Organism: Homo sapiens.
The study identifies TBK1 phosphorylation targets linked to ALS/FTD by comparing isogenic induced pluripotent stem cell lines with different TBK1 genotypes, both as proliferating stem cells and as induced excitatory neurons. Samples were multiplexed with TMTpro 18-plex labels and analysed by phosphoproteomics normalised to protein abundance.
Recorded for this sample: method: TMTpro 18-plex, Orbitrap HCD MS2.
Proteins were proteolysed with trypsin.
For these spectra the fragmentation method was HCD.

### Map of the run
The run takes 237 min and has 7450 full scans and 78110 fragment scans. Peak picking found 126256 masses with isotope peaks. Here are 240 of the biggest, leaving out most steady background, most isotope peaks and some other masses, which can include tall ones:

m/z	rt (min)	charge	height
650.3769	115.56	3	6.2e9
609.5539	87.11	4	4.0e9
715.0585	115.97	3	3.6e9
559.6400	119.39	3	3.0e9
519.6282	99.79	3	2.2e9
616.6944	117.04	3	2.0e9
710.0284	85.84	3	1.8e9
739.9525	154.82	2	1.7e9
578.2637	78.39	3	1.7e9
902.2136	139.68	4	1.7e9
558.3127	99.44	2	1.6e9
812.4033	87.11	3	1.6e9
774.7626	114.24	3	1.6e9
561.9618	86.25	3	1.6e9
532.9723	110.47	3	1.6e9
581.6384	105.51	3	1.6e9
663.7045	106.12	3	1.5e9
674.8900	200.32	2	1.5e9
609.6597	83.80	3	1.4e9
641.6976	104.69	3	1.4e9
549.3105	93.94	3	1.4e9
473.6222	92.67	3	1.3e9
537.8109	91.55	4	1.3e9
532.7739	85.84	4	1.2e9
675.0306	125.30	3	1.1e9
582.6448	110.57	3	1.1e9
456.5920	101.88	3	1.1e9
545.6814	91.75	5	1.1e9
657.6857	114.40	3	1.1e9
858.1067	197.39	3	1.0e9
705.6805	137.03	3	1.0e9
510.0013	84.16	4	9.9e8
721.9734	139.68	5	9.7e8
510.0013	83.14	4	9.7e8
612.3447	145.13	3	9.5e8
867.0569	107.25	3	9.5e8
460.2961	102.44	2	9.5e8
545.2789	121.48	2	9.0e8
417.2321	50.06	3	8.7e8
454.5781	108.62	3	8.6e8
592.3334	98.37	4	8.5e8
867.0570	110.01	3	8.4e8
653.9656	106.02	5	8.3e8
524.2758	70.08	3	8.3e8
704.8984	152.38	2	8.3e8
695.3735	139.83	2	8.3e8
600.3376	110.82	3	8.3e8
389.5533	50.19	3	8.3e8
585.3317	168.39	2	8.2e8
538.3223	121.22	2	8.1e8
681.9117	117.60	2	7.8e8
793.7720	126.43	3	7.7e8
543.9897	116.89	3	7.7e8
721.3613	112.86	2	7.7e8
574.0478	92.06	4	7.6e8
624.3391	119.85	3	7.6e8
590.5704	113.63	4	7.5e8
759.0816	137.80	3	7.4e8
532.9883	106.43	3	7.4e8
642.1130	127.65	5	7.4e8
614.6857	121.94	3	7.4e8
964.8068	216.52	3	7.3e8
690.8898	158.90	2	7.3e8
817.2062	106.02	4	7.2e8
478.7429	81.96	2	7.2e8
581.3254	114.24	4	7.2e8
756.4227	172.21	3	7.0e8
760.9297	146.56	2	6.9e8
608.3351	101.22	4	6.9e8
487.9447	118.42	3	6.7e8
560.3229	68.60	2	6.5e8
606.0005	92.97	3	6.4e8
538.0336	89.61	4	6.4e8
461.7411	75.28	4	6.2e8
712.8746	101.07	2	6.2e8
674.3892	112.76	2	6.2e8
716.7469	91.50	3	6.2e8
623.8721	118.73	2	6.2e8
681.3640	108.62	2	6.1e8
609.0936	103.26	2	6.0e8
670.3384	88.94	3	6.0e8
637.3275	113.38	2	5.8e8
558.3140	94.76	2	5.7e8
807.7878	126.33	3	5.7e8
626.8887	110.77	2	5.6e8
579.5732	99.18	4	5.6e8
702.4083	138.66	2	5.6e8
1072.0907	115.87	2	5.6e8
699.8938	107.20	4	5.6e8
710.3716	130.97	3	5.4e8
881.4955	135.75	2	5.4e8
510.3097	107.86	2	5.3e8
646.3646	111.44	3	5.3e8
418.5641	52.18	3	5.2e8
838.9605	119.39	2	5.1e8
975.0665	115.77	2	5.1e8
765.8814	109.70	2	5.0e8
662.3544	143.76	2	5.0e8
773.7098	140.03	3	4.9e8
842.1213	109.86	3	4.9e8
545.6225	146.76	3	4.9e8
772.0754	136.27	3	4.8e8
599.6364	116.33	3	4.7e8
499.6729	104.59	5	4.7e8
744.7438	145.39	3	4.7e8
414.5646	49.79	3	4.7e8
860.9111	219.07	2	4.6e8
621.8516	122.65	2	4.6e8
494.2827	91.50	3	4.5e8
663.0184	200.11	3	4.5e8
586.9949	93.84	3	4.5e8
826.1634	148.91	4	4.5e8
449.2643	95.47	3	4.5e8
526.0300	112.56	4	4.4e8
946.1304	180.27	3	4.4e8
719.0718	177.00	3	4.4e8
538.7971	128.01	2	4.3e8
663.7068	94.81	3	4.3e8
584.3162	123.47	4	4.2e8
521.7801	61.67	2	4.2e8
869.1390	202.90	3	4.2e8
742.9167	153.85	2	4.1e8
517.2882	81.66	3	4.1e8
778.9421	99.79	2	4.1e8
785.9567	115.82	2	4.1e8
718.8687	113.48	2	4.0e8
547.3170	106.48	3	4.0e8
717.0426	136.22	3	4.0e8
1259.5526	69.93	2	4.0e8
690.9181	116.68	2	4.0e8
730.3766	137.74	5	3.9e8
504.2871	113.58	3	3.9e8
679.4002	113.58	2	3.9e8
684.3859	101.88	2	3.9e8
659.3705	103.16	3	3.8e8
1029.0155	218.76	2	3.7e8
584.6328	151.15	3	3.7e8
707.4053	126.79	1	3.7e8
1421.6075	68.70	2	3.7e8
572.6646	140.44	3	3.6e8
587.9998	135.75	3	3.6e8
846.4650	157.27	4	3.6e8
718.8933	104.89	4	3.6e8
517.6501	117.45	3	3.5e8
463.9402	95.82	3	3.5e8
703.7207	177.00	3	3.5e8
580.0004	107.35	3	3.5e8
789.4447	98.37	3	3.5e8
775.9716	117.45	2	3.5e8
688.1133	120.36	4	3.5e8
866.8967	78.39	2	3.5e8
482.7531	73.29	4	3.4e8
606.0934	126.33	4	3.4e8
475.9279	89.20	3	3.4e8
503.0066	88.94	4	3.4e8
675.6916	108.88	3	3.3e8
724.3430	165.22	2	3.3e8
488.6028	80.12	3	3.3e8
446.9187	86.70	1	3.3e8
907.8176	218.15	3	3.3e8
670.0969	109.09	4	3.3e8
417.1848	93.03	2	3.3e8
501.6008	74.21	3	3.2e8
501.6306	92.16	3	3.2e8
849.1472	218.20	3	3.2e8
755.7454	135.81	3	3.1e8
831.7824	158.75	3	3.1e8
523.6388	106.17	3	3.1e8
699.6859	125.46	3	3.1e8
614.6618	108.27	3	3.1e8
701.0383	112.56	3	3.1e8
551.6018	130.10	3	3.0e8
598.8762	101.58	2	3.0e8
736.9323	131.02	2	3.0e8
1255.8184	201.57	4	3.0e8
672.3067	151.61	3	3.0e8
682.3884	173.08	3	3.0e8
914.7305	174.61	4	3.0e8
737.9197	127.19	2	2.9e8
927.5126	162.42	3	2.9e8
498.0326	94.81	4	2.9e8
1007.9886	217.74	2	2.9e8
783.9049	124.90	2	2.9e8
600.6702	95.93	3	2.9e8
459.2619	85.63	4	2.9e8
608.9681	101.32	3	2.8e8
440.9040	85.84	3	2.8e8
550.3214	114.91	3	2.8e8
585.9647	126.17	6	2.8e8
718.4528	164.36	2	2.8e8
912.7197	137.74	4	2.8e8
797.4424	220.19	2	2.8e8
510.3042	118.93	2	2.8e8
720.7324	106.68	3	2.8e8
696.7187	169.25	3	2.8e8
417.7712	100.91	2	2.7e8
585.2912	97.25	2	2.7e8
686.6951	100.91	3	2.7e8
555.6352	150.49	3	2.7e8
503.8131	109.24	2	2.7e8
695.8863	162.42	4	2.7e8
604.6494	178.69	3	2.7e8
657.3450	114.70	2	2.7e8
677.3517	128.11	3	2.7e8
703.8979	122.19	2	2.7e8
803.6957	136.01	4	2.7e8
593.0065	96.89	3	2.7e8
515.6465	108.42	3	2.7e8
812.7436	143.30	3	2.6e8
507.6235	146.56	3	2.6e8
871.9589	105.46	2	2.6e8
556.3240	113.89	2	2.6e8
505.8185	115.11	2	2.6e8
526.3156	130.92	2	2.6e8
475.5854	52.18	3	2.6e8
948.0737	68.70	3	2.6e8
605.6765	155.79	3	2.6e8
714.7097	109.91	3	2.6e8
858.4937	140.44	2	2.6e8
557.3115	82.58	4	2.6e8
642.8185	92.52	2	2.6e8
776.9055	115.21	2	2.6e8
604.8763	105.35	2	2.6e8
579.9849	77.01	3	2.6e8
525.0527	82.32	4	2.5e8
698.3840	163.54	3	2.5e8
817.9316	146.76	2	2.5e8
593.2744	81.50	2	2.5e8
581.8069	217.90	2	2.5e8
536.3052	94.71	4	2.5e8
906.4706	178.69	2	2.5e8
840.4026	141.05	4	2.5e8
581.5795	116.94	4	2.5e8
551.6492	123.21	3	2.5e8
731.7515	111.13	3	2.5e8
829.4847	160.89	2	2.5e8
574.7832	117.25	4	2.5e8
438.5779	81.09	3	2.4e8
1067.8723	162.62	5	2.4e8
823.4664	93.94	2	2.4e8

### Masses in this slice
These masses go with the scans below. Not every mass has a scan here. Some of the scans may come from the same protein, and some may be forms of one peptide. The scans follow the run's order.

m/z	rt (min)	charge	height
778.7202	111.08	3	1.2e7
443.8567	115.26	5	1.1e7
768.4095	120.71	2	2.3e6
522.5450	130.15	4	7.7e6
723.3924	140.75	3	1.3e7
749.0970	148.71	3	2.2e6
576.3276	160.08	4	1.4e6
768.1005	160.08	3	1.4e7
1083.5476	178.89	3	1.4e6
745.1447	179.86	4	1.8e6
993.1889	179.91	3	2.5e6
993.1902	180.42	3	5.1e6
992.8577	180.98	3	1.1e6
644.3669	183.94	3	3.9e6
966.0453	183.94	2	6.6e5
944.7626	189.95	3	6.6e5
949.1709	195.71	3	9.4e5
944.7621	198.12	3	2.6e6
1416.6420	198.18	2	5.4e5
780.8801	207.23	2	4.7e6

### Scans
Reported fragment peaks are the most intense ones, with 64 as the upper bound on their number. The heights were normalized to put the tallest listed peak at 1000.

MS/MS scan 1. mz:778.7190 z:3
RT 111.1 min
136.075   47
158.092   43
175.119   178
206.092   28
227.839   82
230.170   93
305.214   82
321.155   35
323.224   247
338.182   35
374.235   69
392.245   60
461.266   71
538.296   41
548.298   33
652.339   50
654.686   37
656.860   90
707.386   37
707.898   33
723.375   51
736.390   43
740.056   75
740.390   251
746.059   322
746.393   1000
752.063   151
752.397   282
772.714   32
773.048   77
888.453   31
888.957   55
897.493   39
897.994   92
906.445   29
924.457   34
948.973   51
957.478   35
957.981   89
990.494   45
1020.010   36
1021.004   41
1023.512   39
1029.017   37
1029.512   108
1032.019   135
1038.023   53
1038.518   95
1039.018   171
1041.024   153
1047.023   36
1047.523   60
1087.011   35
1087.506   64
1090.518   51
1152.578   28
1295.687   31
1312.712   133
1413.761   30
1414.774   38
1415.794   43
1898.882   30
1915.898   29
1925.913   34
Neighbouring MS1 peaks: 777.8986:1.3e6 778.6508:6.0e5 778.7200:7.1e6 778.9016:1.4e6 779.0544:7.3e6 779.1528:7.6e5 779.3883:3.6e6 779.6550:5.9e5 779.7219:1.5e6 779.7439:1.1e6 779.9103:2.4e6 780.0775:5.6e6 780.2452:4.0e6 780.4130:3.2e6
Candidate: no reliable match

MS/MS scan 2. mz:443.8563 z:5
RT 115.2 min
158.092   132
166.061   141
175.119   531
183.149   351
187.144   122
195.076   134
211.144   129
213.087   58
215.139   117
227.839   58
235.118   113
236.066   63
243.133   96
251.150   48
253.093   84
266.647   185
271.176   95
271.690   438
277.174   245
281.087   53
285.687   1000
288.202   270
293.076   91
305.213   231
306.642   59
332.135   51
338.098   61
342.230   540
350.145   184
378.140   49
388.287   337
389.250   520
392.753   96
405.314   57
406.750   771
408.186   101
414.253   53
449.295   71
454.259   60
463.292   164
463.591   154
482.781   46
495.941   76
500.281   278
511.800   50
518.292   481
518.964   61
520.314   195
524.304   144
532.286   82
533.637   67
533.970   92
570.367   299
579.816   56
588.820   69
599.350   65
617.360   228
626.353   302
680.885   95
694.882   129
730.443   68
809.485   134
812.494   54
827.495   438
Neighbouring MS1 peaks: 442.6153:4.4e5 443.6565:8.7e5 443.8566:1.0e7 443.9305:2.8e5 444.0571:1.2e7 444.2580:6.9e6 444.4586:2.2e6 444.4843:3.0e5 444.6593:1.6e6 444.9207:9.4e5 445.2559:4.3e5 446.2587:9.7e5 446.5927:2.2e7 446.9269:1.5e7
Candidate: [+304.2071]-KHLEINPDHPIVETLR
Estimated probability: 0.80
Could also be: K[+304.2071]HLEINPDHPIVETLR 0.20
Too few site-determining ions to place the modification firmly.
Protein: Heat shock protein HSP 90-beta (HSP90AB1, P08238)
Peak labels, taking the likeliest candidate: 285.687 = b2(2+), 406.750 = b4(2+), 342.230 = b3(2+), 175.119 = y1, 389.250 = y3, 518.292 = y4, 827.495 = y7, 183.149 = int(PI-CO), 626.353 = b8(2+), 570.367 = b2, 500.281 = y4-H2O, 288.202 = y2, 277.174 = b2-NH3(2+), 305.213 = intact tag, 617.360 = y5, 520.314 = b6(2+), 350.145 = int(PDH), 463.292 = b5(2+), 463.591 = b9(3+), 809.485 = y7-H2O, 158.092 = y1-NH3, 694.882 = b9(2+), 211.144 = int(PI), 187.144 = int(TL-CO), 215.139 = int(TL), 235.118 = int(HP), 243.133 = int(LE), 271.176 = y2-NH3, 533.970 = b11(3+) iso1, 253.093 = int(DH), 495.941 = b10(3+), 588.820 = y10(2+), 730.443 = y6, 533.637 = b11(3+), 599.350 = y5-H2O, 213.087 = int(PD), 405.314 = a1, 579.816 = y10-H2O(2+), 812.494 = b4, 414.253 = y7(2+), 511.800 = b6-NH3(2+), 251.150 = int(HL), 482.781 = y8(2+)

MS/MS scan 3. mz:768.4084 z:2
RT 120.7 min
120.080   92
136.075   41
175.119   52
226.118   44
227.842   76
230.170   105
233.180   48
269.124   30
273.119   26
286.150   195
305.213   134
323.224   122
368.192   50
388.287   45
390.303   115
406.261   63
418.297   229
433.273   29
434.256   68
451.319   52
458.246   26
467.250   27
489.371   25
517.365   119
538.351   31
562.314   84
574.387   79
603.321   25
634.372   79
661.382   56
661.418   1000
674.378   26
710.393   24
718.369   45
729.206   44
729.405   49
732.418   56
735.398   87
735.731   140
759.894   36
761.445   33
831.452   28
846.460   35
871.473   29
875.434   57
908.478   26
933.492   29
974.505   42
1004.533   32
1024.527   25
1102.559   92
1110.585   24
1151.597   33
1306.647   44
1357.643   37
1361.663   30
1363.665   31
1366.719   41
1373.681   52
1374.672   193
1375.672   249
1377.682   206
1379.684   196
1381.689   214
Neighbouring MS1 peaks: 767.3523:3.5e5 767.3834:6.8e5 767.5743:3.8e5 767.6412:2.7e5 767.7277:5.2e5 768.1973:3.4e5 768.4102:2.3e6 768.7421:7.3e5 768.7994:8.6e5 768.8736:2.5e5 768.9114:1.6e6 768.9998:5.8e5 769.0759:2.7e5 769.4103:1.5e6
Candidate: [+304.2071]-EQVANSAFVE[-18.0106]R
Estimated probability: 0.90
Protein: Heat shock protein HSP 90-beta (HSP90AB1, P08238) (or a close relative)
Peak labels: 286.150 = y2, 305.213 = intact tag, 120.080 = imm(F), 1102.559 = y10, 562.314 = b2, 434.256 = b1, 406.261 = a1, 875.434 = y8, 732.418 = b4, 661.382 = b3, 175.119 = y1, 368.192 = y3-NH3, 974.505 = y9, 759.894 = precursor-NH3(2+), 846.460 = b5, 1151.597 = b8, 1004.533 = b7, 269.124 = y2-NH3, 933.492 = b6, 273.119 = int(ANS), 603.321 = y5

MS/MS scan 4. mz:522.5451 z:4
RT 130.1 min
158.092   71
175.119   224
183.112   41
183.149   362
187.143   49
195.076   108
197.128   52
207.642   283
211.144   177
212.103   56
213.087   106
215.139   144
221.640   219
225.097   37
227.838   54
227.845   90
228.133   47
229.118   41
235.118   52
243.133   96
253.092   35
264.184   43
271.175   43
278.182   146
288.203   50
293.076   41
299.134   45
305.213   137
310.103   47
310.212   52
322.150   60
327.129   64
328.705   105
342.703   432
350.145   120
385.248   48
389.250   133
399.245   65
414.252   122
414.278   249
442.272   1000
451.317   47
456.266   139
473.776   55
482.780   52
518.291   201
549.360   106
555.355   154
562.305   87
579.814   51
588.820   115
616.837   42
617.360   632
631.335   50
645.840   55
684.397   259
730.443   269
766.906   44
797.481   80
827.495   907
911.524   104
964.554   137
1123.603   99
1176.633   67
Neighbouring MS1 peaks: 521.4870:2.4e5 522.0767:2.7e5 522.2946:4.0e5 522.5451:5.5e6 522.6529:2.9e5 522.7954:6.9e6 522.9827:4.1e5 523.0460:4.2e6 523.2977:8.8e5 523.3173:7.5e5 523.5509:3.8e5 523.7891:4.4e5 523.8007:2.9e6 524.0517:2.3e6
Candidate: [+304.2071]-HLEINPDHPIVETLR
Estimated probability: 0.99
Protein: Heat shock protein HSP 90-beta (HSP90AB1, P08238)
Peak labels: 442.272 = b1, 827.495 = y7, 617.360 = y5, 342.703 = b3(2+), 183.149 = int(PI-CO), 730.443 = y6, 684.397 = b3, 414.278 = a1, 175.119 = y1, 221.640 = b1(2+), 518.291 = y4, 211.144 = int(PI), 555.355 = b2, 278.182 = b2(2+), 215.139 = int(TL), 456.266 = b5(2+), 305.213 = intact tag, 964.554 = y8, 389.250 = y3, 414.252 = y7(2+), 350.145 = int(PDH), 588.820 = y10(2+), 213.087 = int(PD), 911.524 = b5, 1123.603 = b7, 243.133 = int(LE), 562.305 = b7(2+), 797.481 = b4, 158.092 = y1-NH3, 1176.633 = y10, 399.245 = b4(2+), 327.129 = int(NPD), 212.103 = int(NP), 473.776 = y8-H2O(2+), 645.840 = y11(2+), 197.128 = int(TL-H2O), 310.212 = int(PIV), 235.118 = int(HP), 482.780 = y8(2+), 579.814 = y10-H2O(2+), 288.203 = y2, 187.143 = int(TL-CO), 228.133 = int(IN), 766.906 = y13(2+), 271.175 = y2-NH3, 229.118 = int(VE), 225.097 = int(DH-CO), 253.092 = int(DH)

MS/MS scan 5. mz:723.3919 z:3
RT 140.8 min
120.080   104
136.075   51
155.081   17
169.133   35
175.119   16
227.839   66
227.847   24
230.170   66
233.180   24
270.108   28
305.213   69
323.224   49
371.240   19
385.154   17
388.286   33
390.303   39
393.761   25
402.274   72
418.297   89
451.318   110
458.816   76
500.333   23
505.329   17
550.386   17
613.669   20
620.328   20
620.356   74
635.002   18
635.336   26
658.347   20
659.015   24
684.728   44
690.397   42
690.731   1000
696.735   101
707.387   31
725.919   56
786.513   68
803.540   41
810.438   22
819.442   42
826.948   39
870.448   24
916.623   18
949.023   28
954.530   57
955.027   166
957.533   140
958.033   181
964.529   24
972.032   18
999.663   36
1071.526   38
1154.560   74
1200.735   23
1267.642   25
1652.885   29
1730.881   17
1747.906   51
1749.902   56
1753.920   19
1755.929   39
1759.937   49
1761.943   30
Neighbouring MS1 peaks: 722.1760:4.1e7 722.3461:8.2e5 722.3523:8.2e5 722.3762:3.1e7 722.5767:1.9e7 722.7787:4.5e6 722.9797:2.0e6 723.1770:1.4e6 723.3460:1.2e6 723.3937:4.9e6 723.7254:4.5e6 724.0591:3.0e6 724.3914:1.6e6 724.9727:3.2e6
Candidate: [+304.2071]-LSDSYSNT[+79.9663]LPVRK[+304.2071]
Estimated probability: 0.98
Protein: Isoform 6 of BAR/IMD domain-containing adapter protein 2 (BAIAP2, Q9UQB8-6) (or a close relative)
Peak labels: 690.731 = precursor-H3PO4(3+), 451.318 = y1, 418.297 = b1, 458.816 = y5(2+), 1154.560 = b8-H3PO4, 620.356 = b3, 402.274 = y4(2+), 305.213 = intact tag, 786.513 = y4-NH3, 725.919 = y10-H3PO4(2+), 136.075 = imm(Y), 803.540 = y4, 390.303 = a1, 826.948 = y12-H3PO4(2+), 1071.526 = b7, 999.663 = y6-H3PO4, 707.387 = b4, 1652.885 = y12-H3PO4, 393.761 = y4-NH3(2+), 1267.642 = b9-H3PO4, 870.448 = b5, 1200.735 = y8-H3PO4, 500.333 = y6-H3PO4(2+), 810.438 = b12-H3PO4(2+), 916.623 = y5, 505.329 = b2

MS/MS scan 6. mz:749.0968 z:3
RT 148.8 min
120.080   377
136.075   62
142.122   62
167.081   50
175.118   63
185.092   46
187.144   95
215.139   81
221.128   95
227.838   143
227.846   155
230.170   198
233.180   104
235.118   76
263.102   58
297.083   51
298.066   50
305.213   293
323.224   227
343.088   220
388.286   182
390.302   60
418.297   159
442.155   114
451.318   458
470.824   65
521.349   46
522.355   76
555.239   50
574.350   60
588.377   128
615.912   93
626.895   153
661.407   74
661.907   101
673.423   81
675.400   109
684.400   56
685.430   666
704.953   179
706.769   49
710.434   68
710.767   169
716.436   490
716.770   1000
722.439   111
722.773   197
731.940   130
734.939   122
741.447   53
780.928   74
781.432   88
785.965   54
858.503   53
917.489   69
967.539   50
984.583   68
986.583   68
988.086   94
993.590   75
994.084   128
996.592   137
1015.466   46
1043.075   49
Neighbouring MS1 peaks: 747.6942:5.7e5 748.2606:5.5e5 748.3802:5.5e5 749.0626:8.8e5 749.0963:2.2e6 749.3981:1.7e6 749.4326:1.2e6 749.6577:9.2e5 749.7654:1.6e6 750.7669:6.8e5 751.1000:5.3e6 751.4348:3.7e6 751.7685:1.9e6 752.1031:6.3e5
Candidate: [+304.2071]-LSS[+79.9663]LDDK[+304.2071]IPHK[+304.2071]
Estimated probability: 0.50
Could also be: [+304.2071]-LS[+79.9663]SLDDK[+304.2071]IPHK[+304.2071] 0.45
Too few site-determining ions to place the modification firmly.
Protein: Dual specificity testis-specific protein kinase 2 (TESK2, Q96S53)
Peak labels, taking the likeliest candidate: 716.770 = precursor-H3PO4(3+) iso1, 685.430 = y3, 716.436 = precursor-H3PO4(3+), 451.318 = y1, 305.213 = intact tag, 418.297 = b1, 731.940 = b8-H3PO4(2+), 588.377 = y2, 675.400 = b7-H3PO4(2+), 615.912 = y5(2+), 781.432 = b8(2+) iso1, 673.423 = y6(2+), 780.928 = b8(2+), 917.489 = b6-H3PO4, 390.302 = a1, 574.350 = b3-H3PO4, 1015.466 = b6

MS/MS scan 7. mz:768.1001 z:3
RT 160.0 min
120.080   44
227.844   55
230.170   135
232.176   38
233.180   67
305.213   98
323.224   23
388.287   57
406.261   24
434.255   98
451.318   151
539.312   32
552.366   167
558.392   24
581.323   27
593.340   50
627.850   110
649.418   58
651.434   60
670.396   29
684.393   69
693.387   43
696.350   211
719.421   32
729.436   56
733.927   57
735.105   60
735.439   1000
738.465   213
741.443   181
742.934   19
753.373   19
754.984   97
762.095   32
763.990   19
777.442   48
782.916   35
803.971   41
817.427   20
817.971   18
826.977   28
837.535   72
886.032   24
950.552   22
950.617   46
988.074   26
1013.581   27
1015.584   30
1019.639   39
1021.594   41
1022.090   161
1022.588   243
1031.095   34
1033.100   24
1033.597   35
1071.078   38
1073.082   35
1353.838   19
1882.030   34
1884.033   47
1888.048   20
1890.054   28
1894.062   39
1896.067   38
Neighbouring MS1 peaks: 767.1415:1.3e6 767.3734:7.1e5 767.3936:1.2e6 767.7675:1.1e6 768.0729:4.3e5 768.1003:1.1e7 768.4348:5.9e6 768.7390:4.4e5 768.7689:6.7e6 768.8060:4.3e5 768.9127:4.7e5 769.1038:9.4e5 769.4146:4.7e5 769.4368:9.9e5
Candidate: [+304.2071]-EFDGK[+304.2071]S[+79.9663]LVSVTK[+304.2071]
Estimated probability: 0.99
Protein: Heat shock protein HSP 90-beta (HSP90AB1, P08238) (or a close relative)
Peak labels: 735.439 = precursor-H3PO4(3+), 738.465 = y4, 696.350 = b3, 552.366 = y2, 451.318 = y1, 627.850 = b6-H3PO4(2+), 305.213 = intact tag, 434.255 = b1, 754.984 = y9-H3PO4(2+), 837.535 = y5, 684.393 = b7-H3PO4(2+), 651.434 = y3, 733.927 = b8-H3PO4(2+), 593.340 = b5(2+), 777.442 = b9-H3PO4(2+), 950.617 = y6, 120.080 = imm(F), 803.971 = y9(2+), 1019.639 = y7-H3PO4, 782.916 = b8(2+), 762.095 = precursor-H2O(3+), 826.977 = b10-H3PO4(2+), 581.323 = b2, 406.261 = a1, 886.032 = y11-H3PO4(2+), 817.427 = b9-H2O(2+), 753.373 = b4

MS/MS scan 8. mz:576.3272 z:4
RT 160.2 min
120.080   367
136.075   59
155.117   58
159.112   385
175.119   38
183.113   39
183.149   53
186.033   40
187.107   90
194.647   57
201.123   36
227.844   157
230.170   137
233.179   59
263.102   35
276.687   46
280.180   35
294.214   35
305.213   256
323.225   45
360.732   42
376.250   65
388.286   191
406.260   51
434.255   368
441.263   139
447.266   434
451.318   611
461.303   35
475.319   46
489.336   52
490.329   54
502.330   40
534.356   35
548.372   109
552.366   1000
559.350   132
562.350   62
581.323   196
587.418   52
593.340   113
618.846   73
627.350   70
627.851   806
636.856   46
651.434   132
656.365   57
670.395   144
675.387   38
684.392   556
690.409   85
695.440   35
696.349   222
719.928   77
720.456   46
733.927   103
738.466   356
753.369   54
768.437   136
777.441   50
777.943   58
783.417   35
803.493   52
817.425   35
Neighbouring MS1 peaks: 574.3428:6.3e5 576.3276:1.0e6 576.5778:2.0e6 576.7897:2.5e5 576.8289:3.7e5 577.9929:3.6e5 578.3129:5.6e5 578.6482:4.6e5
The same neutral mass as scan 7, in a different charge state and at about the same time. The peaks in common include scan 7's b2, b3, b4, b5(2+), y1, y2, y3 and y4.
Candidate: [+304.2071]-EFDGK[+304.2071]S[+79.9663]LVSVTK[+304.2071]
Estimated probability: 0.99
Protein: Heat shock protein HSP 90-beta (HSP90AB1, P08238) (or a close relative)
Peak labels: 552.366 = y2, 627.851 = b6-H3PO4(2+), 451.318 = y1, 684.392 = b7-H3PO4(2+), 159.112 = int(VS-CO), 434.255 = b1, 120.080 = imm(F), 738.466 = y4, 305.213 = intact tag, 696.349 = b3, 581.323 = b2, 651.434 = y3, 593.340 = b5(2+), 733.927 = b8-H3PO4(2+), 187.107 = int(VS), 777.943 = b9-H3PO4(2+) iso1, 753.369 = b4, 490.329 = int(GK[+304.2071]), 406.260 = a1, 777.441 = b9-H3PO4(2+), 720.456 = y4-H2O, 276.687 = y2(2+), 360.732 = y4-H2O(2+), 183.113 = int(VT-H2O), 201.123 = int(VT), 263.102 = int(FD), 817.425 = b9-H2O(2+), 534.356 = y2-H2O

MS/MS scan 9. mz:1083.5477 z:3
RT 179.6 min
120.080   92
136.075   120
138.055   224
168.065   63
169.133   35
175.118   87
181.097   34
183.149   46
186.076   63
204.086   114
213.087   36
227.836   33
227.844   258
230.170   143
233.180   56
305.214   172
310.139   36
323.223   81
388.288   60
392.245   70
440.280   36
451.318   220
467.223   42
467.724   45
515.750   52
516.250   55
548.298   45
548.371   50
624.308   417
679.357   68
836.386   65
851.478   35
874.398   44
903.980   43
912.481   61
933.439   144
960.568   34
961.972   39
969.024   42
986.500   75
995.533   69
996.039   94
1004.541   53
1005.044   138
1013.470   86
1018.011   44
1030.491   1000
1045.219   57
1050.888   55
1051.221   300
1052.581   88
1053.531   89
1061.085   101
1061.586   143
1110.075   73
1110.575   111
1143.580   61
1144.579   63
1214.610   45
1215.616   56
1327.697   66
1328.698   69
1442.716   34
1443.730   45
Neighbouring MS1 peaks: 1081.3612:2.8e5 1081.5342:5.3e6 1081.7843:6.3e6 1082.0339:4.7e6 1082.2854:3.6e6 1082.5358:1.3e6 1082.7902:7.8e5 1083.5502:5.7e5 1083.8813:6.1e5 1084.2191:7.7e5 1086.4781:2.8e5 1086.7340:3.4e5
Candidate: [+304.2071]-SSS[+79.9663]TGNLLDK[+304.2071]DDLAIPPPDYGAASR
Estimated probability: 0.50
Could also be: [+304.2071]-SS[+79.9663]STGNLLDK[+304.2071]DDLAIPPPDYGAASR 0.35; [+304.2071]-SSST[+79.9663]GNLLDK[+304.2071]DDLAIPPPDYGAASR 0.10
Too few site-determining ions to place the modification firmly.
Protein: Isoform 6 of BAR/IMD domain-containing adapter protein 2 (BAIAP2, Q9UQB8-6) (or a close relative)
Peak labels, taking the likeliest candidate: 1030.491 = y10, 624.308 = y6, 305.214 = intact tag, 933.439 = y9, 1061.586 = b15-H3PO4(2+) iso1, 136.075 = imm(Y), 1110.575 = b15(2+) iso1, 1061.085 = b15-H3PO4(2+), 996.039 = y16(2+) iso1, 1053.531 = b14(2+), 175.118 = y1, 1110.075 = b15(2+), 392.245 = b1, 1328.698 = y13 iso1, 995.533 = y16(2+), 1327.697 = y13, 836.386 = y8, 1144.579 = y11 iso1, 1143.580 = y11, 912.481 = b12-H3PO4(2+), 1215.616 = y12 iso1, 1050.888 = precursor-H3PO4(3+), 516.250 = y10(2+) iso1, 1004.541 = b14-H3PO4(2+), 515.750 = y10(2+), 548.298 = b3-H3PO4, 1443.730 = y14 iso1, 1214.610 = y12, 467.724 = y9(2+) iso1, 1018.011 = b13(2+), 969.024 = b13-H3PO4(2+), 467.223 = y9(2+), 213.087 = int(PD), 310.139 = int(PPD), 1442.716 = y14

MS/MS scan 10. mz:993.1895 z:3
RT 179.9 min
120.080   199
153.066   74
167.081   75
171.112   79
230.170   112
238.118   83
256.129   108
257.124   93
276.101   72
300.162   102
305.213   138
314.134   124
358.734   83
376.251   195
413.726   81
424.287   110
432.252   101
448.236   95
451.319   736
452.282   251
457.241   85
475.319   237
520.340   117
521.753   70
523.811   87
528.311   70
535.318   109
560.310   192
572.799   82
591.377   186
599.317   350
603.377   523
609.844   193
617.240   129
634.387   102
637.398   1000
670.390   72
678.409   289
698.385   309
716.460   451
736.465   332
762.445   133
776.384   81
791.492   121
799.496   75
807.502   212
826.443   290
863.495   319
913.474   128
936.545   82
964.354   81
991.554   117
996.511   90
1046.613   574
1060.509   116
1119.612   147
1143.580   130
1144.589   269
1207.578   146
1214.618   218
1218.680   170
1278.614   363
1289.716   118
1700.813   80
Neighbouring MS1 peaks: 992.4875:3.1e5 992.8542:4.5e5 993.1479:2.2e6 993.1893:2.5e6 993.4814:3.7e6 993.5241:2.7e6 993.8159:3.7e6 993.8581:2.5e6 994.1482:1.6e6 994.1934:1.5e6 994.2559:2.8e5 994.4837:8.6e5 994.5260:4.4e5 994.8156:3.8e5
Candidate: [+304.2071]-AVQLM[+15.9949]QQVASN[+0.9840]GATLPSALSAS[+79.9663]K[+304.2071]
Estimated probability: 0.90
Protein: Isoform 6 of BAR/IMD domain-containing adapter protein 2 (BAIAP2, Q9UQB8-6) (or a close relative)
Peak labels: 451.319 = y1, 1046.613 = y8-H3PO4, 603.377 = b3, 716.460 = b4, 863.495 = b5, 678.409 = y4-H3PO4, 1144.589 = y8, 475.319 = b2, 376.251 = b1, 591.377 = y3-H3PO4, 1218.680 = b8, 1119.612 = b7, 305.213 = intact tag, 791.492 = y5-H3PO4, 1289.716 = b9, 991.554 = b6, 520.340 = y2-H3PO4, 256.129 = int(PSA), 257.124 = int(QQ), 523.811 = y8-H3PO4(2+), 238.118 = int(PSA-H2O), 572.799 = y8(2+), 776.384 = y4, 171.112 = int(VA), 799.496 = b5-CH4SO, 276.101 = int(M[+15.9949]Q)

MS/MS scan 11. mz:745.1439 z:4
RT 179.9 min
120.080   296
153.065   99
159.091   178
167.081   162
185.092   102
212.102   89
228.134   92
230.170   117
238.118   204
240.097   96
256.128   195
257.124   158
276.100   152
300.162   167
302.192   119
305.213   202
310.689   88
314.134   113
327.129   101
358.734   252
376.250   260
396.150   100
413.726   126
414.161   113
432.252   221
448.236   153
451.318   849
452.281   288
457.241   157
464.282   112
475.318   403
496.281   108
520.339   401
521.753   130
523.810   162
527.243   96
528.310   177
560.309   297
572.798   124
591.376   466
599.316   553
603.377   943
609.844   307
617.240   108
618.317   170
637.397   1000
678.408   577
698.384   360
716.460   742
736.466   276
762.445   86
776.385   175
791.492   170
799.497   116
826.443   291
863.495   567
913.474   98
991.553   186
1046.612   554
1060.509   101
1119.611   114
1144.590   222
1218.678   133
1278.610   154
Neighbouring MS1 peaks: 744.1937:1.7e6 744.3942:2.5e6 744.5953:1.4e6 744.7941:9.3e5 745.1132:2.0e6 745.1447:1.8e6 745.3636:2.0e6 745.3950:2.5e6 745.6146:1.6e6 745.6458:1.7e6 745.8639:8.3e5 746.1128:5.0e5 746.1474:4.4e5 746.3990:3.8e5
The same neutral mass as scan 10, in a different charge state and at about the same time. The peaks in common include that scan's b5, b6, b7, b8, y1, y4, y8 and y8(2+).
Candidate: [+304.2071]-AVQLM[+15.9949]QQVASN[+0.9840]GATLPSALSAS[+79.9663]K[+304.2071]
Estimated probability: 0.90
Protein: Isoform 6 of BAR/IMD domain-containing adapter protein 2 (BAIAP2, Q9UQB8-6) (or a close relative)
Peak labels: 603.377 = b3, 451.318 = y1, 716.460 = b4, 678.408 = y4-H3PO4, 863.495 = b5, 1046.612 = y8-H3PO4, 591.376 = y3-H3PO4, 475.318 = b2, 520.339 = y2-H3PO4, 376.250 = b1, 1144.590 = y8, 238.118 = int(PSA-H2O), 305.213 = intact tag, 256.128 = int(PSA), 991.553 = b6, 776.385 = y4, 618.317 = y2, 791.492 = y5-H3PO4, 167.081 = int(PS-H2O), 523.810 = y8-H3PO4(2+), 257.124 = int(QQ), 276.100 = int(M[+15.9949]Q), 1218.678 = b8, 572.798 = y8(2+), 799.497 = b5-CH4SO, 1119.611 = b7, 185.092 = int(PS), 228.134 = int(VQ)

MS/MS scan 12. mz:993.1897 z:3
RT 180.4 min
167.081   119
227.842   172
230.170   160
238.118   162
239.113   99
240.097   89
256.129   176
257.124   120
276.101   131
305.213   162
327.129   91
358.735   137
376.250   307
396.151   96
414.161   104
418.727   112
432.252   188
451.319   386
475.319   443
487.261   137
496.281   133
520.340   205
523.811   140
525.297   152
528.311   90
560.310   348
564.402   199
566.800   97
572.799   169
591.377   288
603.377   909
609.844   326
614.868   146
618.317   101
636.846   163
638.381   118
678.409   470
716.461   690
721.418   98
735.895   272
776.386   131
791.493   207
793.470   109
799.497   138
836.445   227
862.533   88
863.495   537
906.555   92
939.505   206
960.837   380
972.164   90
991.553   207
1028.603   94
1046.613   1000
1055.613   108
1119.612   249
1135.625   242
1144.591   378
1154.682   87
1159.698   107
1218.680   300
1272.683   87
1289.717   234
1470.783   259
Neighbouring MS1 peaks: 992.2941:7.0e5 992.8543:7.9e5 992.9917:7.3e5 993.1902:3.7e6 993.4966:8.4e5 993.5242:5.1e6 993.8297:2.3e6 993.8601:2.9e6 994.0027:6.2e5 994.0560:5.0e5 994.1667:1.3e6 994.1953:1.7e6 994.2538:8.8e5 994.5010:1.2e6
The same precursor as scan 10. Shared peaks include that scan's b6, b7, b8, b9, y1, y4, y8 and y8(2+).
Candidate: [+304.2071]-AVQLM[+15.9949]QQVASN[+0.9840]GATLPSALSAS[+79.9663]K[+304.2071]
Estimated probability: 0.90
Protein: Isoform 6 of BAR/IMD domain-containing adapter protein 2 (BAIAP2, Q9UQB8-6) (or a close relative)
Peak labels: 1046.613 = y8-H3PO4, 603.377 = b3, 716.461 = b4, 863.495 = b5, 678.409 = y4-H3PO4, 475.319 = b2, 451.319 = y1, 1144.591 = y8, 376.250 = b1, 1218.680 = b8, 591.377 = y3-H3PO4, 1119.612 = b7, 1289.717 = b9, 791.493 = y5-H3PO4, 991.553 = b6, 520.340 = y2-H3PO4, 256.129 = int(PSA), 572.799 = y8(2+), 305.213 = intact tag, 238.118 = int(PSA-H2O), 523.811 = y8-H3PO4(2+), 799.497 = b5-CH4SO, 276.101 = int(M[+15.9949]Q), 776.386 = y4, 257.124 = int(QQ), 1055.613 = b7-CH4SO, 1159.698 = y9-H3PO4, 618.317 = y2, 862.533 = y6-H3PO4, 1154.682 = b8-CH4SO, 1272.683 = b9-NH3

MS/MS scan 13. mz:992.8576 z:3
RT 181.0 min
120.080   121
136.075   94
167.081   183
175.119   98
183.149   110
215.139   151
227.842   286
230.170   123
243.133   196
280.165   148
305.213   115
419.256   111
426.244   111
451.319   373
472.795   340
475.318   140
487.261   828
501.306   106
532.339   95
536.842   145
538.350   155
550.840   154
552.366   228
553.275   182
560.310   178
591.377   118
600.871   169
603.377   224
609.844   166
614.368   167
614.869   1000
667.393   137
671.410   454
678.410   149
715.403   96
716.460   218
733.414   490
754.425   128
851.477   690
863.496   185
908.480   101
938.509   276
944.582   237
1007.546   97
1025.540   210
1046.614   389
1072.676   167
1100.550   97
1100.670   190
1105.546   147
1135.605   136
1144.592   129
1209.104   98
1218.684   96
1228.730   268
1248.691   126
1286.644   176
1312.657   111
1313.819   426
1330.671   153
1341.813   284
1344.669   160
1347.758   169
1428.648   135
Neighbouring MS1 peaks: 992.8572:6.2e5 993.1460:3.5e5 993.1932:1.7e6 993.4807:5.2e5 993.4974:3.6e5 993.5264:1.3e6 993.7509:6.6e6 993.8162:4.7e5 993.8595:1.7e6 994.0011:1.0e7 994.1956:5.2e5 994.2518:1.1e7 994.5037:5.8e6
Relative to scan 11, this peptide measures about 1.00 Da lighter. Recurring here: scan 11's b2, b3, b4, b5, b8, y1 and y8.
Candidate: [+304.2071]-AVQLM[+15.9949]QQVASNGATLPSALS[+79.9663]ASK[+304.2071]
Estimated probability: 0.85
Protein: Isoform 6 of BAR/IMD domain-containing adapter protein 2 (BAIAP2, Q9UQB8-6) (or a close relative)
Peak labels: 1046.614 = y8-H3PO4, 451.319 = y1, 603.377 = b3, 716.460 = b4, 863.496 = b5, 538.350 = y2, 678.410 = y4-H3PO4, 475.318 = b2, 1144.592 = y8, 591.377 = y3-H2O, 305.213 = intact tag, 1218.684 = b8

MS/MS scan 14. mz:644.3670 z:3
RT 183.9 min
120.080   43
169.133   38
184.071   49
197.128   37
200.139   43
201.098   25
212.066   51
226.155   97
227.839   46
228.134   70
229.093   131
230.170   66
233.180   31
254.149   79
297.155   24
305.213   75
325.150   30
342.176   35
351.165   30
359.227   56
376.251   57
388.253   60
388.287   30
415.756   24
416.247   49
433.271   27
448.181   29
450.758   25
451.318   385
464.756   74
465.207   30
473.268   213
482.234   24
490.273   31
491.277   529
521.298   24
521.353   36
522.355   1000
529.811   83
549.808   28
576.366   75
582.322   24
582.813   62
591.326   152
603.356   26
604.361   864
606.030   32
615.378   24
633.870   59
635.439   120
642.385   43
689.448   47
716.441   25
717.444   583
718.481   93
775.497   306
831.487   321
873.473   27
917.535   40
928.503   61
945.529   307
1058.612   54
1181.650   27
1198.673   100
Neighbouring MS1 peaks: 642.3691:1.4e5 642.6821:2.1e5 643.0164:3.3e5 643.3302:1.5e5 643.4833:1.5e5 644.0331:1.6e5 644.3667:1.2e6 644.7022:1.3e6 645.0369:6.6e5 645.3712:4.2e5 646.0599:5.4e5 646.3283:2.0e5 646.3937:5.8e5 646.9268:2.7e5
Candidate: [+304.2071]-ADLINNLGT[+79.9663]IAK[+304.2071]
Estimated probability: 0.99
Protein: Heat shock protein HSP 90-beta (HSP90AB1, P08238) (or a close relative)
Peak labels: 522.355 = y2, 604.361 = b3, 717.444 = b4, 491.277 = b2, 451.318 = y1, 831.487 = b5, 945.529 = b6, 775.497 = y5-H3PO4, 473.268 = b2-H2O, 229.093 = int(NN), 635.439 = y3, 1198.673 = b9-H3PO4, 718.481 = y4-H3PO4, 305.213 = intact tag, 576.366 = a3, 228.134 = int(IN), 928.503 = b6-NH3, 388.253 = y5-H3PO4(2+), 376.251 = b1, 1058.612 = b7, 689.448 = a4, 200.139 = int(IN-CO), 917.535 = a6, 342.176 = int(INN), 465.207 = int(LGT[+79.9663]I), 873.473 = y5, 201.098 = int(NN-CO), 615.378 = y9-H3PO4(2+)

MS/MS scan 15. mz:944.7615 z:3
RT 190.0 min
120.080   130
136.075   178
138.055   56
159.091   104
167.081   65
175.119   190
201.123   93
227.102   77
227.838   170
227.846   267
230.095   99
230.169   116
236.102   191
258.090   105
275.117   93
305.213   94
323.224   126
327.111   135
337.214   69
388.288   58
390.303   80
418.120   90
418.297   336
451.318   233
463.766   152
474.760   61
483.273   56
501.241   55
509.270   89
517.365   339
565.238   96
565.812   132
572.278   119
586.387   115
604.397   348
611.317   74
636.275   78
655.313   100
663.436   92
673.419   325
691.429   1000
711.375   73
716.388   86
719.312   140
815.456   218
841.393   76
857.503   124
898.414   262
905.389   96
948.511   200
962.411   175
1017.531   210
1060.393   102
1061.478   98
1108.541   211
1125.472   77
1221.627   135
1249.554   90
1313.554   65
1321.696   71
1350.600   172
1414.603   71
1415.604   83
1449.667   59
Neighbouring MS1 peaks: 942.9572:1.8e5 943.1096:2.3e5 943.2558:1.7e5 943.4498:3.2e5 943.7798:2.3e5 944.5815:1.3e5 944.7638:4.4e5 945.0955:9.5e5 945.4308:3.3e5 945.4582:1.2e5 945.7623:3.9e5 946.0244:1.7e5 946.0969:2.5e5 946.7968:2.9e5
Candidate: [+304.2071]-LVSSPC[+57.0215]C[+57.0215]IVTSTYGWT[+79.9663]ANM[+15.9949]ER
Estimated probability: 0.99
Protein: Heat shock protein HSP 90-beta (HSP90AB1, P08238)
Peak labels: 691.429 = b4, 604.397 = b3, 517.365 = b2, 418.297 = b1, 673.419 = b4-H2O, 1108.541 = b7, 948.511 = b6, 175.119 = y1, 136.075 = imm(Y), 962.411 = y8-H3PO4, 719.312 = y6-H3PO4, 1221.627 = b8, 572.278 = y5-CH4SO, 586.387 = b3-H2O, 258.090 = int(PC[+57.0215]), 159.091 = imm(W), 1060.393 = y8, 230.095 = int(PC[+57.0215]-CO), 905.389 = y7-H3PO4, 565.238 = y4, 305.213 = intact tag, 201.123 = int(VT), 663.436 = a4, 418.120 = int(PC[+57.0215]C[+57.0215]), 1415.604 = y12-H3PO4 iso1, 390.303 = a1, 636.275 = y5, 1125.472 = y9-H3PO4, 1414.603 = y12-H3PO4, 1313.554 = y11-H3PO4, 501.241 = y4-CH4SO

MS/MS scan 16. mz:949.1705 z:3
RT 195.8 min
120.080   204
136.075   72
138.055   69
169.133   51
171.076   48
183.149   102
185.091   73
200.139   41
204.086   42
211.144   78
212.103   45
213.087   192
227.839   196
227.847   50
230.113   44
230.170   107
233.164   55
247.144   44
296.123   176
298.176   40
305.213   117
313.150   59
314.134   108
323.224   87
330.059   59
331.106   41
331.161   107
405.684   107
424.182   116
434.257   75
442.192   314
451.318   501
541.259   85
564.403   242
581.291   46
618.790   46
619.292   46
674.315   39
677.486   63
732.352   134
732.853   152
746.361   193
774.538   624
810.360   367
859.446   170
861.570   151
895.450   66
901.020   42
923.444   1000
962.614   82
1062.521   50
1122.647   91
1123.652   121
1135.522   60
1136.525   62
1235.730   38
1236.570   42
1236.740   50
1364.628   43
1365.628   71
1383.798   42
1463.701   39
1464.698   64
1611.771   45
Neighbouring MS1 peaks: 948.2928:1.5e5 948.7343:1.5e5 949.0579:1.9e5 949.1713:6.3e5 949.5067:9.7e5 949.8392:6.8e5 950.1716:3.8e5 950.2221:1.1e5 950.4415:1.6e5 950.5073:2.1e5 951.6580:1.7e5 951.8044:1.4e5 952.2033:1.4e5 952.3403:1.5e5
Candidate: [+304.2071]-EM[+15.9949]NDLPDTQVFIC[+57.0215]TSPLLK[+304.2071]
Estimated probability: 0.99
Protein: 5'(3')-deoxyribonucleotidase, cytosolic type (NT5C, Q8TCD5)
Peak labels: 923.444 = b5, 774.538 = y4, 451.318 = y1, 810.360 = b4, 442.192 = int(PDTQ), 564.403 = y2, 120.080 = imm(F), 746.361 = b4-CH4SO, 213.087 = int(PD), 296.123 = int(PDT-H2O), 859.446 = b5-CH4SO, 861.570 = y5, 1123.652 = y7 iso1, 305.213 = intact tag, 314.134 = int(PDT), 183.149 = int(LP-CO), 1122.647 = y7, 541.259 = int(PDTQV), 962.614 = y6, 211.144 = int(LP), 434.257 = b1, 185.091 = int(SP), 1365.628 = b9 iso1, 895.450 = a5, 1464.698 = b10 iso1, 677.486 = y3, 1136.525 = b7 iso1, 1135.522 = b7, 1236.740 = y8 iso1, 581.291 = b2, 212.103 = int(TQ-H2O), 230.113 = int(TQ), 247.144 = int(VF), 1364.628 = b9, 1236.570 = b8, 298.176 = int(SPL), 1463.701 = b10, 1235.730 = y8

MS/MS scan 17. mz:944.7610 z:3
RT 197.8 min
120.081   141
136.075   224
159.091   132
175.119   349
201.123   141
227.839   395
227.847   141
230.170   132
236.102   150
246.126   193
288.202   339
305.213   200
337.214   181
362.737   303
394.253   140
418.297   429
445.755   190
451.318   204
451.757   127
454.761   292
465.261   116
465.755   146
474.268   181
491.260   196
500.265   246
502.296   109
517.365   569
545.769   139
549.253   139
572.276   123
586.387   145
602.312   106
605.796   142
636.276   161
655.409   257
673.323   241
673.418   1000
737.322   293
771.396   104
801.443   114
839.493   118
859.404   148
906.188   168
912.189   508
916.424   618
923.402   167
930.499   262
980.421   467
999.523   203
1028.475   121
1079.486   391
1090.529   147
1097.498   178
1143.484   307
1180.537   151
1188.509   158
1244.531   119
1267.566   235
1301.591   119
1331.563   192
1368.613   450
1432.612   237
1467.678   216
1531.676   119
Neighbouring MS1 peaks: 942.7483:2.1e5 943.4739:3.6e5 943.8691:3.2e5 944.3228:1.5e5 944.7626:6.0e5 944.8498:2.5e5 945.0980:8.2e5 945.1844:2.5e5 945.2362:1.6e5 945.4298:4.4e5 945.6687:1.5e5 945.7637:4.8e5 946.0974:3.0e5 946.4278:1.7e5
Same precursor as scan 15, but 8 min later. A modification may sit on another residue here, which would move the fragments between the two sites. The peaks in common include that scan's b1, b2, y1 and y5.
Candidate: [+304.2071]-LVSS[+79.9663]PC[+57.0215]C[+57.0215]IVTSTYGWTANM[+15.9949]ER
Estimated probability: 0.55
Could also be: [+304.2071]-LVS[+79.9663]SPC[+57.0215]C[+57.0215]IVTSTYGWTANM[+15.9949]ER 0.45
Too few site-determining ions to place the modification firmly.
Protein: Heat shock protein HSP 90-beta (HSP90AB1, P08238)
Peak labels, taking the likeliest candidate: 673.418 = b4-H3PO4, 916.424 = y8-CH4SO, 517.365 = b2, 980.421 = y8, 1368.613 = y12-CH4SO, 418.297 = b1, 1079.486 = y9-CH4SO, 175.119 = y1, 1143.484 = y9, 737.322 = y6, 930.499 = b6-H3PO4, 673.323 = y6-CH4SO, 1432.612 = y12, 1267.566 = y11-CH4SO, 136.075 = imm(Y), 1467.678 = y13-CH4SO, 305.213 = intact tag, 1331.563 = y11, 923.402 = y7, 636.276 = y5, 1188.509 = b7, 1180.537 = y10-CH4SO, 859.404 = y7-CH4SO, 1090.529 = b7-H3PO4, 586.387 = b3-H2O, 159.091 = imm(W), 572.276 = y5-CH4SO, 1028.475 = b6, 1244.531 = y10, 1531.676 = y13, 1301.591 = b8, 771.396 = b4

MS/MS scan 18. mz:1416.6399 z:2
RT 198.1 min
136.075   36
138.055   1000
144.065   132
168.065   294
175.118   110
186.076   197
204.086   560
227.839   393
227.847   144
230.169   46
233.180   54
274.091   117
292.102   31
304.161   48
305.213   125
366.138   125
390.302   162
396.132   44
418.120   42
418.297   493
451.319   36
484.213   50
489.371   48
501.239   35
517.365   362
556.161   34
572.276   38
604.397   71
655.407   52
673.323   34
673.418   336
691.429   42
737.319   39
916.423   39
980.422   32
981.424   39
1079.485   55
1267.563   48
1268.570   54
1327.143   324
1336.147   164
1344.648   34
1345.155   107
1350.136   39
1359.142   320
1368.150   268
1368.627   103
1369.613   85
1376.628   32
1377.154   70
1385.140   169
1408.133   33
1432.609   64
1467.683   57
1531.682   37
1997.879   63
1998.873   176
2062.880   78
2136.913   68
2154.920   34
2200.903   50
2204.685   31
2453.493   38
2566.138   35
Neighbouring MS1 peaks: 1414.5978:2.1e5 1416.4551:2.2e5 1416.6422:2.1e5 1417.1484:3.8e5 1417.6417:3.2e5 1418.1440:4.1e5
The same neutral mass as scan 15, in a different charge state, but 8 min later. A modification may sit on another residue here, which would move the fragments between the two sites. Recurring here: scan 15's b1, b2, b3 and y1.
Candidate: [+304.2071]-LVSS[+79.9663]PC[+57.0215]C[+57.0215]IVTSTYGWTANM[+15.9949]ER
Estimated probability: 0.95
Protein: Heat shock protein HSP 90-beta (HSP90AB1, P08238)
Peak labels: 418.297 = b1, 517.365 = b2, 673.418 = b4-H3PO4, 390.302 = a1, 305.213 = intact tag, 175.118 = y1, 604.397 = b3, 1432.609 = y12, 1997.879 = y17-CH4SO, 1467.683 = y13-CH4SO, 1079.485 = y9-CH4SO, 1268.570 = y11-CH4SO iso1, 1267.563 = y11-CH4SO, 489.371 = a2, 304.161 = y2, 418.120 = int(PC[+57.0215]C[+57.0215]), 916.423 = y8-CH4SO, 737.319 = y6, 981.424 = y8 iso1, 572.276 = y5-CH4SO, 1531.682 = y13, 136.075 = imm(Y), 501.239 = y4-CH4SO, 673.323 = y6-CH4SO, 1408.133 = precursor-NH3(2+), 980.422 = y8

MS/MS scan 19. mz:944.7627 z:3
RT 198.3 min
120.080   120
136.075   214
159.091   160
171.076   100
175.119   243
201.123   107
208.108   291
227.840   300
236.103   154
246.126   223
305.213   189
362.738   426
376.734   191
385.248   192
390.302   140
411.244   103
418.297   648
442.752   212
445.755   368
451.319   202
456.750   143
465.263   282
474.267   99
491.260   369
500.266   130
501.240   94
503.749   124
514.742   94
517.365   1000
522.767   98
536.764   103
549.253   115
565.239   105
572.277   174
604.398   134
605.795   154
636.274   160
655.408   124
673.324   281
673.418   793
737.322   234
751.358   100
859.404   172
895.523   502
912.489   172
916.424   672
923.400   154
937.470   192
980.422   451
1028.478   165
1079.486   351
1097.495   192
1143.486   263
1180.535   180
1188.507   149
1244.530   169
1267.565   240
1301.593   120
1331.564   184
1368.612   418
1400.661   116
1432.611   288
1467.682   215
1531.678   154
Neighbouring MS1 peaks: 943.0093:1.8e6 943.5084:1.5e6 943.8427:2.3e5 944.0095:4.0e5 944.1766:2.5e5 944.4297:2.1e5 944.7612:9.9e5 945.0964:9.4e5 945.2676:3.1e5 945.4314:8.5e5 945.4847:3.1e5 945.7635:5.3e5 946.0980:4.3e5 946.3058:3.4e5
The same neutral mass as scan 18, at another charge and at about the same time. Shared peaks include scan 18's b1, b2, b3, y1, y6, y8, y12 and y13.
Candidate: [+304.2071]-LVSS[+79.9663]PC[+57.0215]C[+57.0215]IVTSTYGWTANM[+15.9949]ER
Estimated probability: 0.98
Protein: Heat shock protein HSP 90-beta (HSP90AB1, P08238)
Peak labels: 517.365 = b2, 673.418 = b4-H3PO4, 916.424 = y8-CH4SO, 418.297 = b1, 980.422 = y8, 1368.612 = y12-CH4SO, 1079.486 = y9-CH4SO, 1432.611 = y12, 673.324 = y6-CH4SO, 1143.486 = y9, 175.119 = y1, 1267.565 = y11-CH4SO, 737.322 = y6, 1467.682 = y13-CH4SO, 136.075 = imm(Y), 305.213 = intact tag, 1331.564 = y11, 1180.535 = y10-CH4SO, 572.277 = y5-CH4SO, 859.404 = y7-CH4SO, 1244.530 = y10, 1028.478 = b6, 636.274 = y5, 159.091 = imm(W), 923.400 = y7, 1531.678 = y13, 1188.507 = b7, 390.302 = a1, 604.398 = b3, 1301.593 = b8, 1400.661 = b9, 201.123 = int(VT), 565.239 = y4, 501.240 = y4-CH4SO

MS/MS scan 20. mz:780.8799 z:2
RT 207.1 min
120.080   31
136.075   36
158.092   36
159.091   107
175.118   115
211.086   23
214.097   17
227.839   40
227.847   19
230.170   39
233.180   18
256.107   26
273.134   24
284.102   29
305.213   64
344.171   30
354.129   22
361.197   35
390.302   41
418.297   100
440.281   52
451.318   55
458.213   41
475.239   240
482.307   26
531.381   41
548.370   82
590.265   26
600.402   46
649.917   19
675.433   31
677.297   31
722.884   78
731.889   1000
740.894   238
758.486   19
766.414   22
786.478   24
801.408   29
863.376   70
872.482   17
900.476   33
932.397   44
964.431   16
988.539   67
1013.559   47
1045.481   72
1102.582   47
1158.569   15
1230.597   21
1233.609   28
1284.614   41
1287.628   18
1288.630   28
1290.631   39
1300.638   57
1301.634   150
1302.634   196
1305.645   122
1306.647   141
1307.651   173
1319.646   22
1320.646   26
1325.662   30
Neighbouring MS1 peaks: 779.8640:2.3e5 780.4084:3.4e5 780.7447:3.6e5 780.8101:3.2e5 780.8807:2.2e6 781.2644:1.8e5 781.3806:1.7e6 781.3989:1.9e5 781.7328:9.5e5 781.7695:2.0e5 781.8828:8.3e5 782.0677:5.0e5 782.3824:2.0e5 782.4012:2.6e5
Candidate: [+304.2071]-LLS[+79.9663]WSDNWR
Estimated probability: 0.99
Protein: 5'(3')-deoxyribonucleotidase, cytosolic type (NT5C, Q8TCD5)
Peak labels: 731.889 = precursor-H3PO4(2+), 475.239 = y3, 175.118 = y1, 159.091 = imm(W), 418.297 = b1, 1045.481 = y8-H3PO4, 863.376 = y6, 988.539 = b6-H3PO4, 305.213 = intact tag, 1102.582 = b7-H3PO4, 600.402 = b3-H3PO4, 932.397 = y7-H3PO4, 458.213 = y3-NH3, 390.302 = a1, 531.381 = b2, 158.092 = y1-NH3, 361.197 = y2, 677.297 = y5, 344.171 = y2-NH3, 590.265 = y4, 786.478 = b4-H3PO4

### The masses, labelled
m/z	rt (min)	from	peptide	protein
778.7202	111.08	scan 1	unknown	-
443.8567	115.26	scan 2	[+304.2071]-KHLEINPDHPIVETLR (site uncertain)	HSP90AB1
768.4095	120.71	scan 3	[+304.2071]-EQVANSAFVE[-18.0106]R	HSP90AB1 (or a close relative)
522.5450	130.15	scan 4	[+304.2071]-HLEINPDHPIVETLR	HSP90AB1
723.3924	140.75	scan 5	[+304.2071]-LSDSYSNT[+79.9663]LPVRK[+304.2071]	BAIAP2 (or a close relative)
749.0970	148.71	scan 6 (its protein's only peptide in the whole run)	[+304.2071]-LSS[+79.9663]LDDK[+304.2071]IPHK[+304.2071] (site uncertain)	TESK2 (rests on one peptide)
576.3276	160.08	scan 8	[+304.2071]-EFDGK[+304.2071]S[+79.9663]LVSVTK[+304.2071]	HSP90AB1 (or a close relative)
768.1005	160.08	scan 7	[+304.2071]-EFDGK[+304.2071]S[+79.9663]LVSVTK[+304.2071]	HSP90AB1 (or a close relative)
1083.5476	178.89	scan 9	[+304.2071]-SSS[+79.9663]TGNLLDK[+304.2071]DDLAIPPPDYGAASR (site uncertain)	BAIAP2 (or a close relative)
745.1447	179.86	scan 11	[+304.2071]-AVQLM[+15.9949]QQVASN[+0.9840]GATLPSALSAS[+79.9663]K[+304.2071]	BAIAP2 (or a close relative)
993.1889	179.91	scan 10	[+304.2071]-AVQLM[+15.9949]QQVASN[+0.9840]GATLPSALSAS[+79.9663]K[+304.2071]	BAIAP2 (or a close relative)
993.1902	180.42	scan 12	[+304.2071]-AVQLM[+15.9949]QQVASN[+0.9840]GATLPSALSAS[+79.9663]K[+304.2071]	BAIAP2 (or a close relative)
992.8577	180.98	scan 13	[+304.2071]-AVQLM[+15.9949]QQVASNGATLPSALS[+79.9663]ASK[+304.2071]	BAIAP2 (or a close relative)
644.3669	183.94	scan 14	[+304.2071]-ADLINNLGT[+79.9663]IAK[+304.2071]	HSP90AB1 (or a close relative)
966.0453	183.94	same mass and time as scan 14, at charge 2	[+304.2071]-ADLINNLGT[+79.9663]IAK[+304.2071]	HSP90AB1 (or a close relative)
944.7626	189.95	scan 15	[+304.2071]-LVSSPC[+57.0215]C[+57.0215]IVTSTYGWT[+79.9663]ANM[+15.9949]ER	HSP90AB1
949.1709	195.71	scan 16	[+304.2071]-EM[+15.9949]NDLPDTQVFIC[+57.0215]TSPLLK[+304.2071]	NT5C
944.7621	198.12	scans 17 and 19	[+304.2071]-LVSS[+79.9663]PC[+57.0215]C[+57.0215]IVTSTYGWTANM[+15.9949]ER	HSP90AB1
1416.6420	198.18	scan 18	[+304.2071]-LVSS[+79.9663]PC[+57.0215]C[+57.0215]IVTSTYGWTANM[+15.9949]ER	HSP90AB1
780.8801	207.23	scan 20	[+304.2071]-LLS[+79.9663]WSDNWR	NT5C

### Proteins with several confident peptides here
- Scans 2, 3, 4, 7, 8, 14, 15, 17, 18 and 19: 6 peptides of Heat shock protein HSP 90-beta (HSP90AB1, P08238). These scans cover residues 96-107, 492-502, 527-538, 584-604 and 624-639 of its 724 residues. 3 of the peptides could also come from a close relative.
- Scans 5, 9, 10, 11, 12 and 13: 3 peptides of Isoform 6 of BAR/IMD domain-containing adapter protein 2 (BAIAP2, Q9UQB8-6). These scans cover residues 240-262, 333-345 and 453-477 of its 522 residues. Each could also come from a close relative.
- Scans 16 and 20: 2 peptides of 5'(3')-deoxyribonucleotidase, cytosolic type (NT5C, Q8TCD5). These scans cover residues 86-104 and 180-188 of its 201 residues.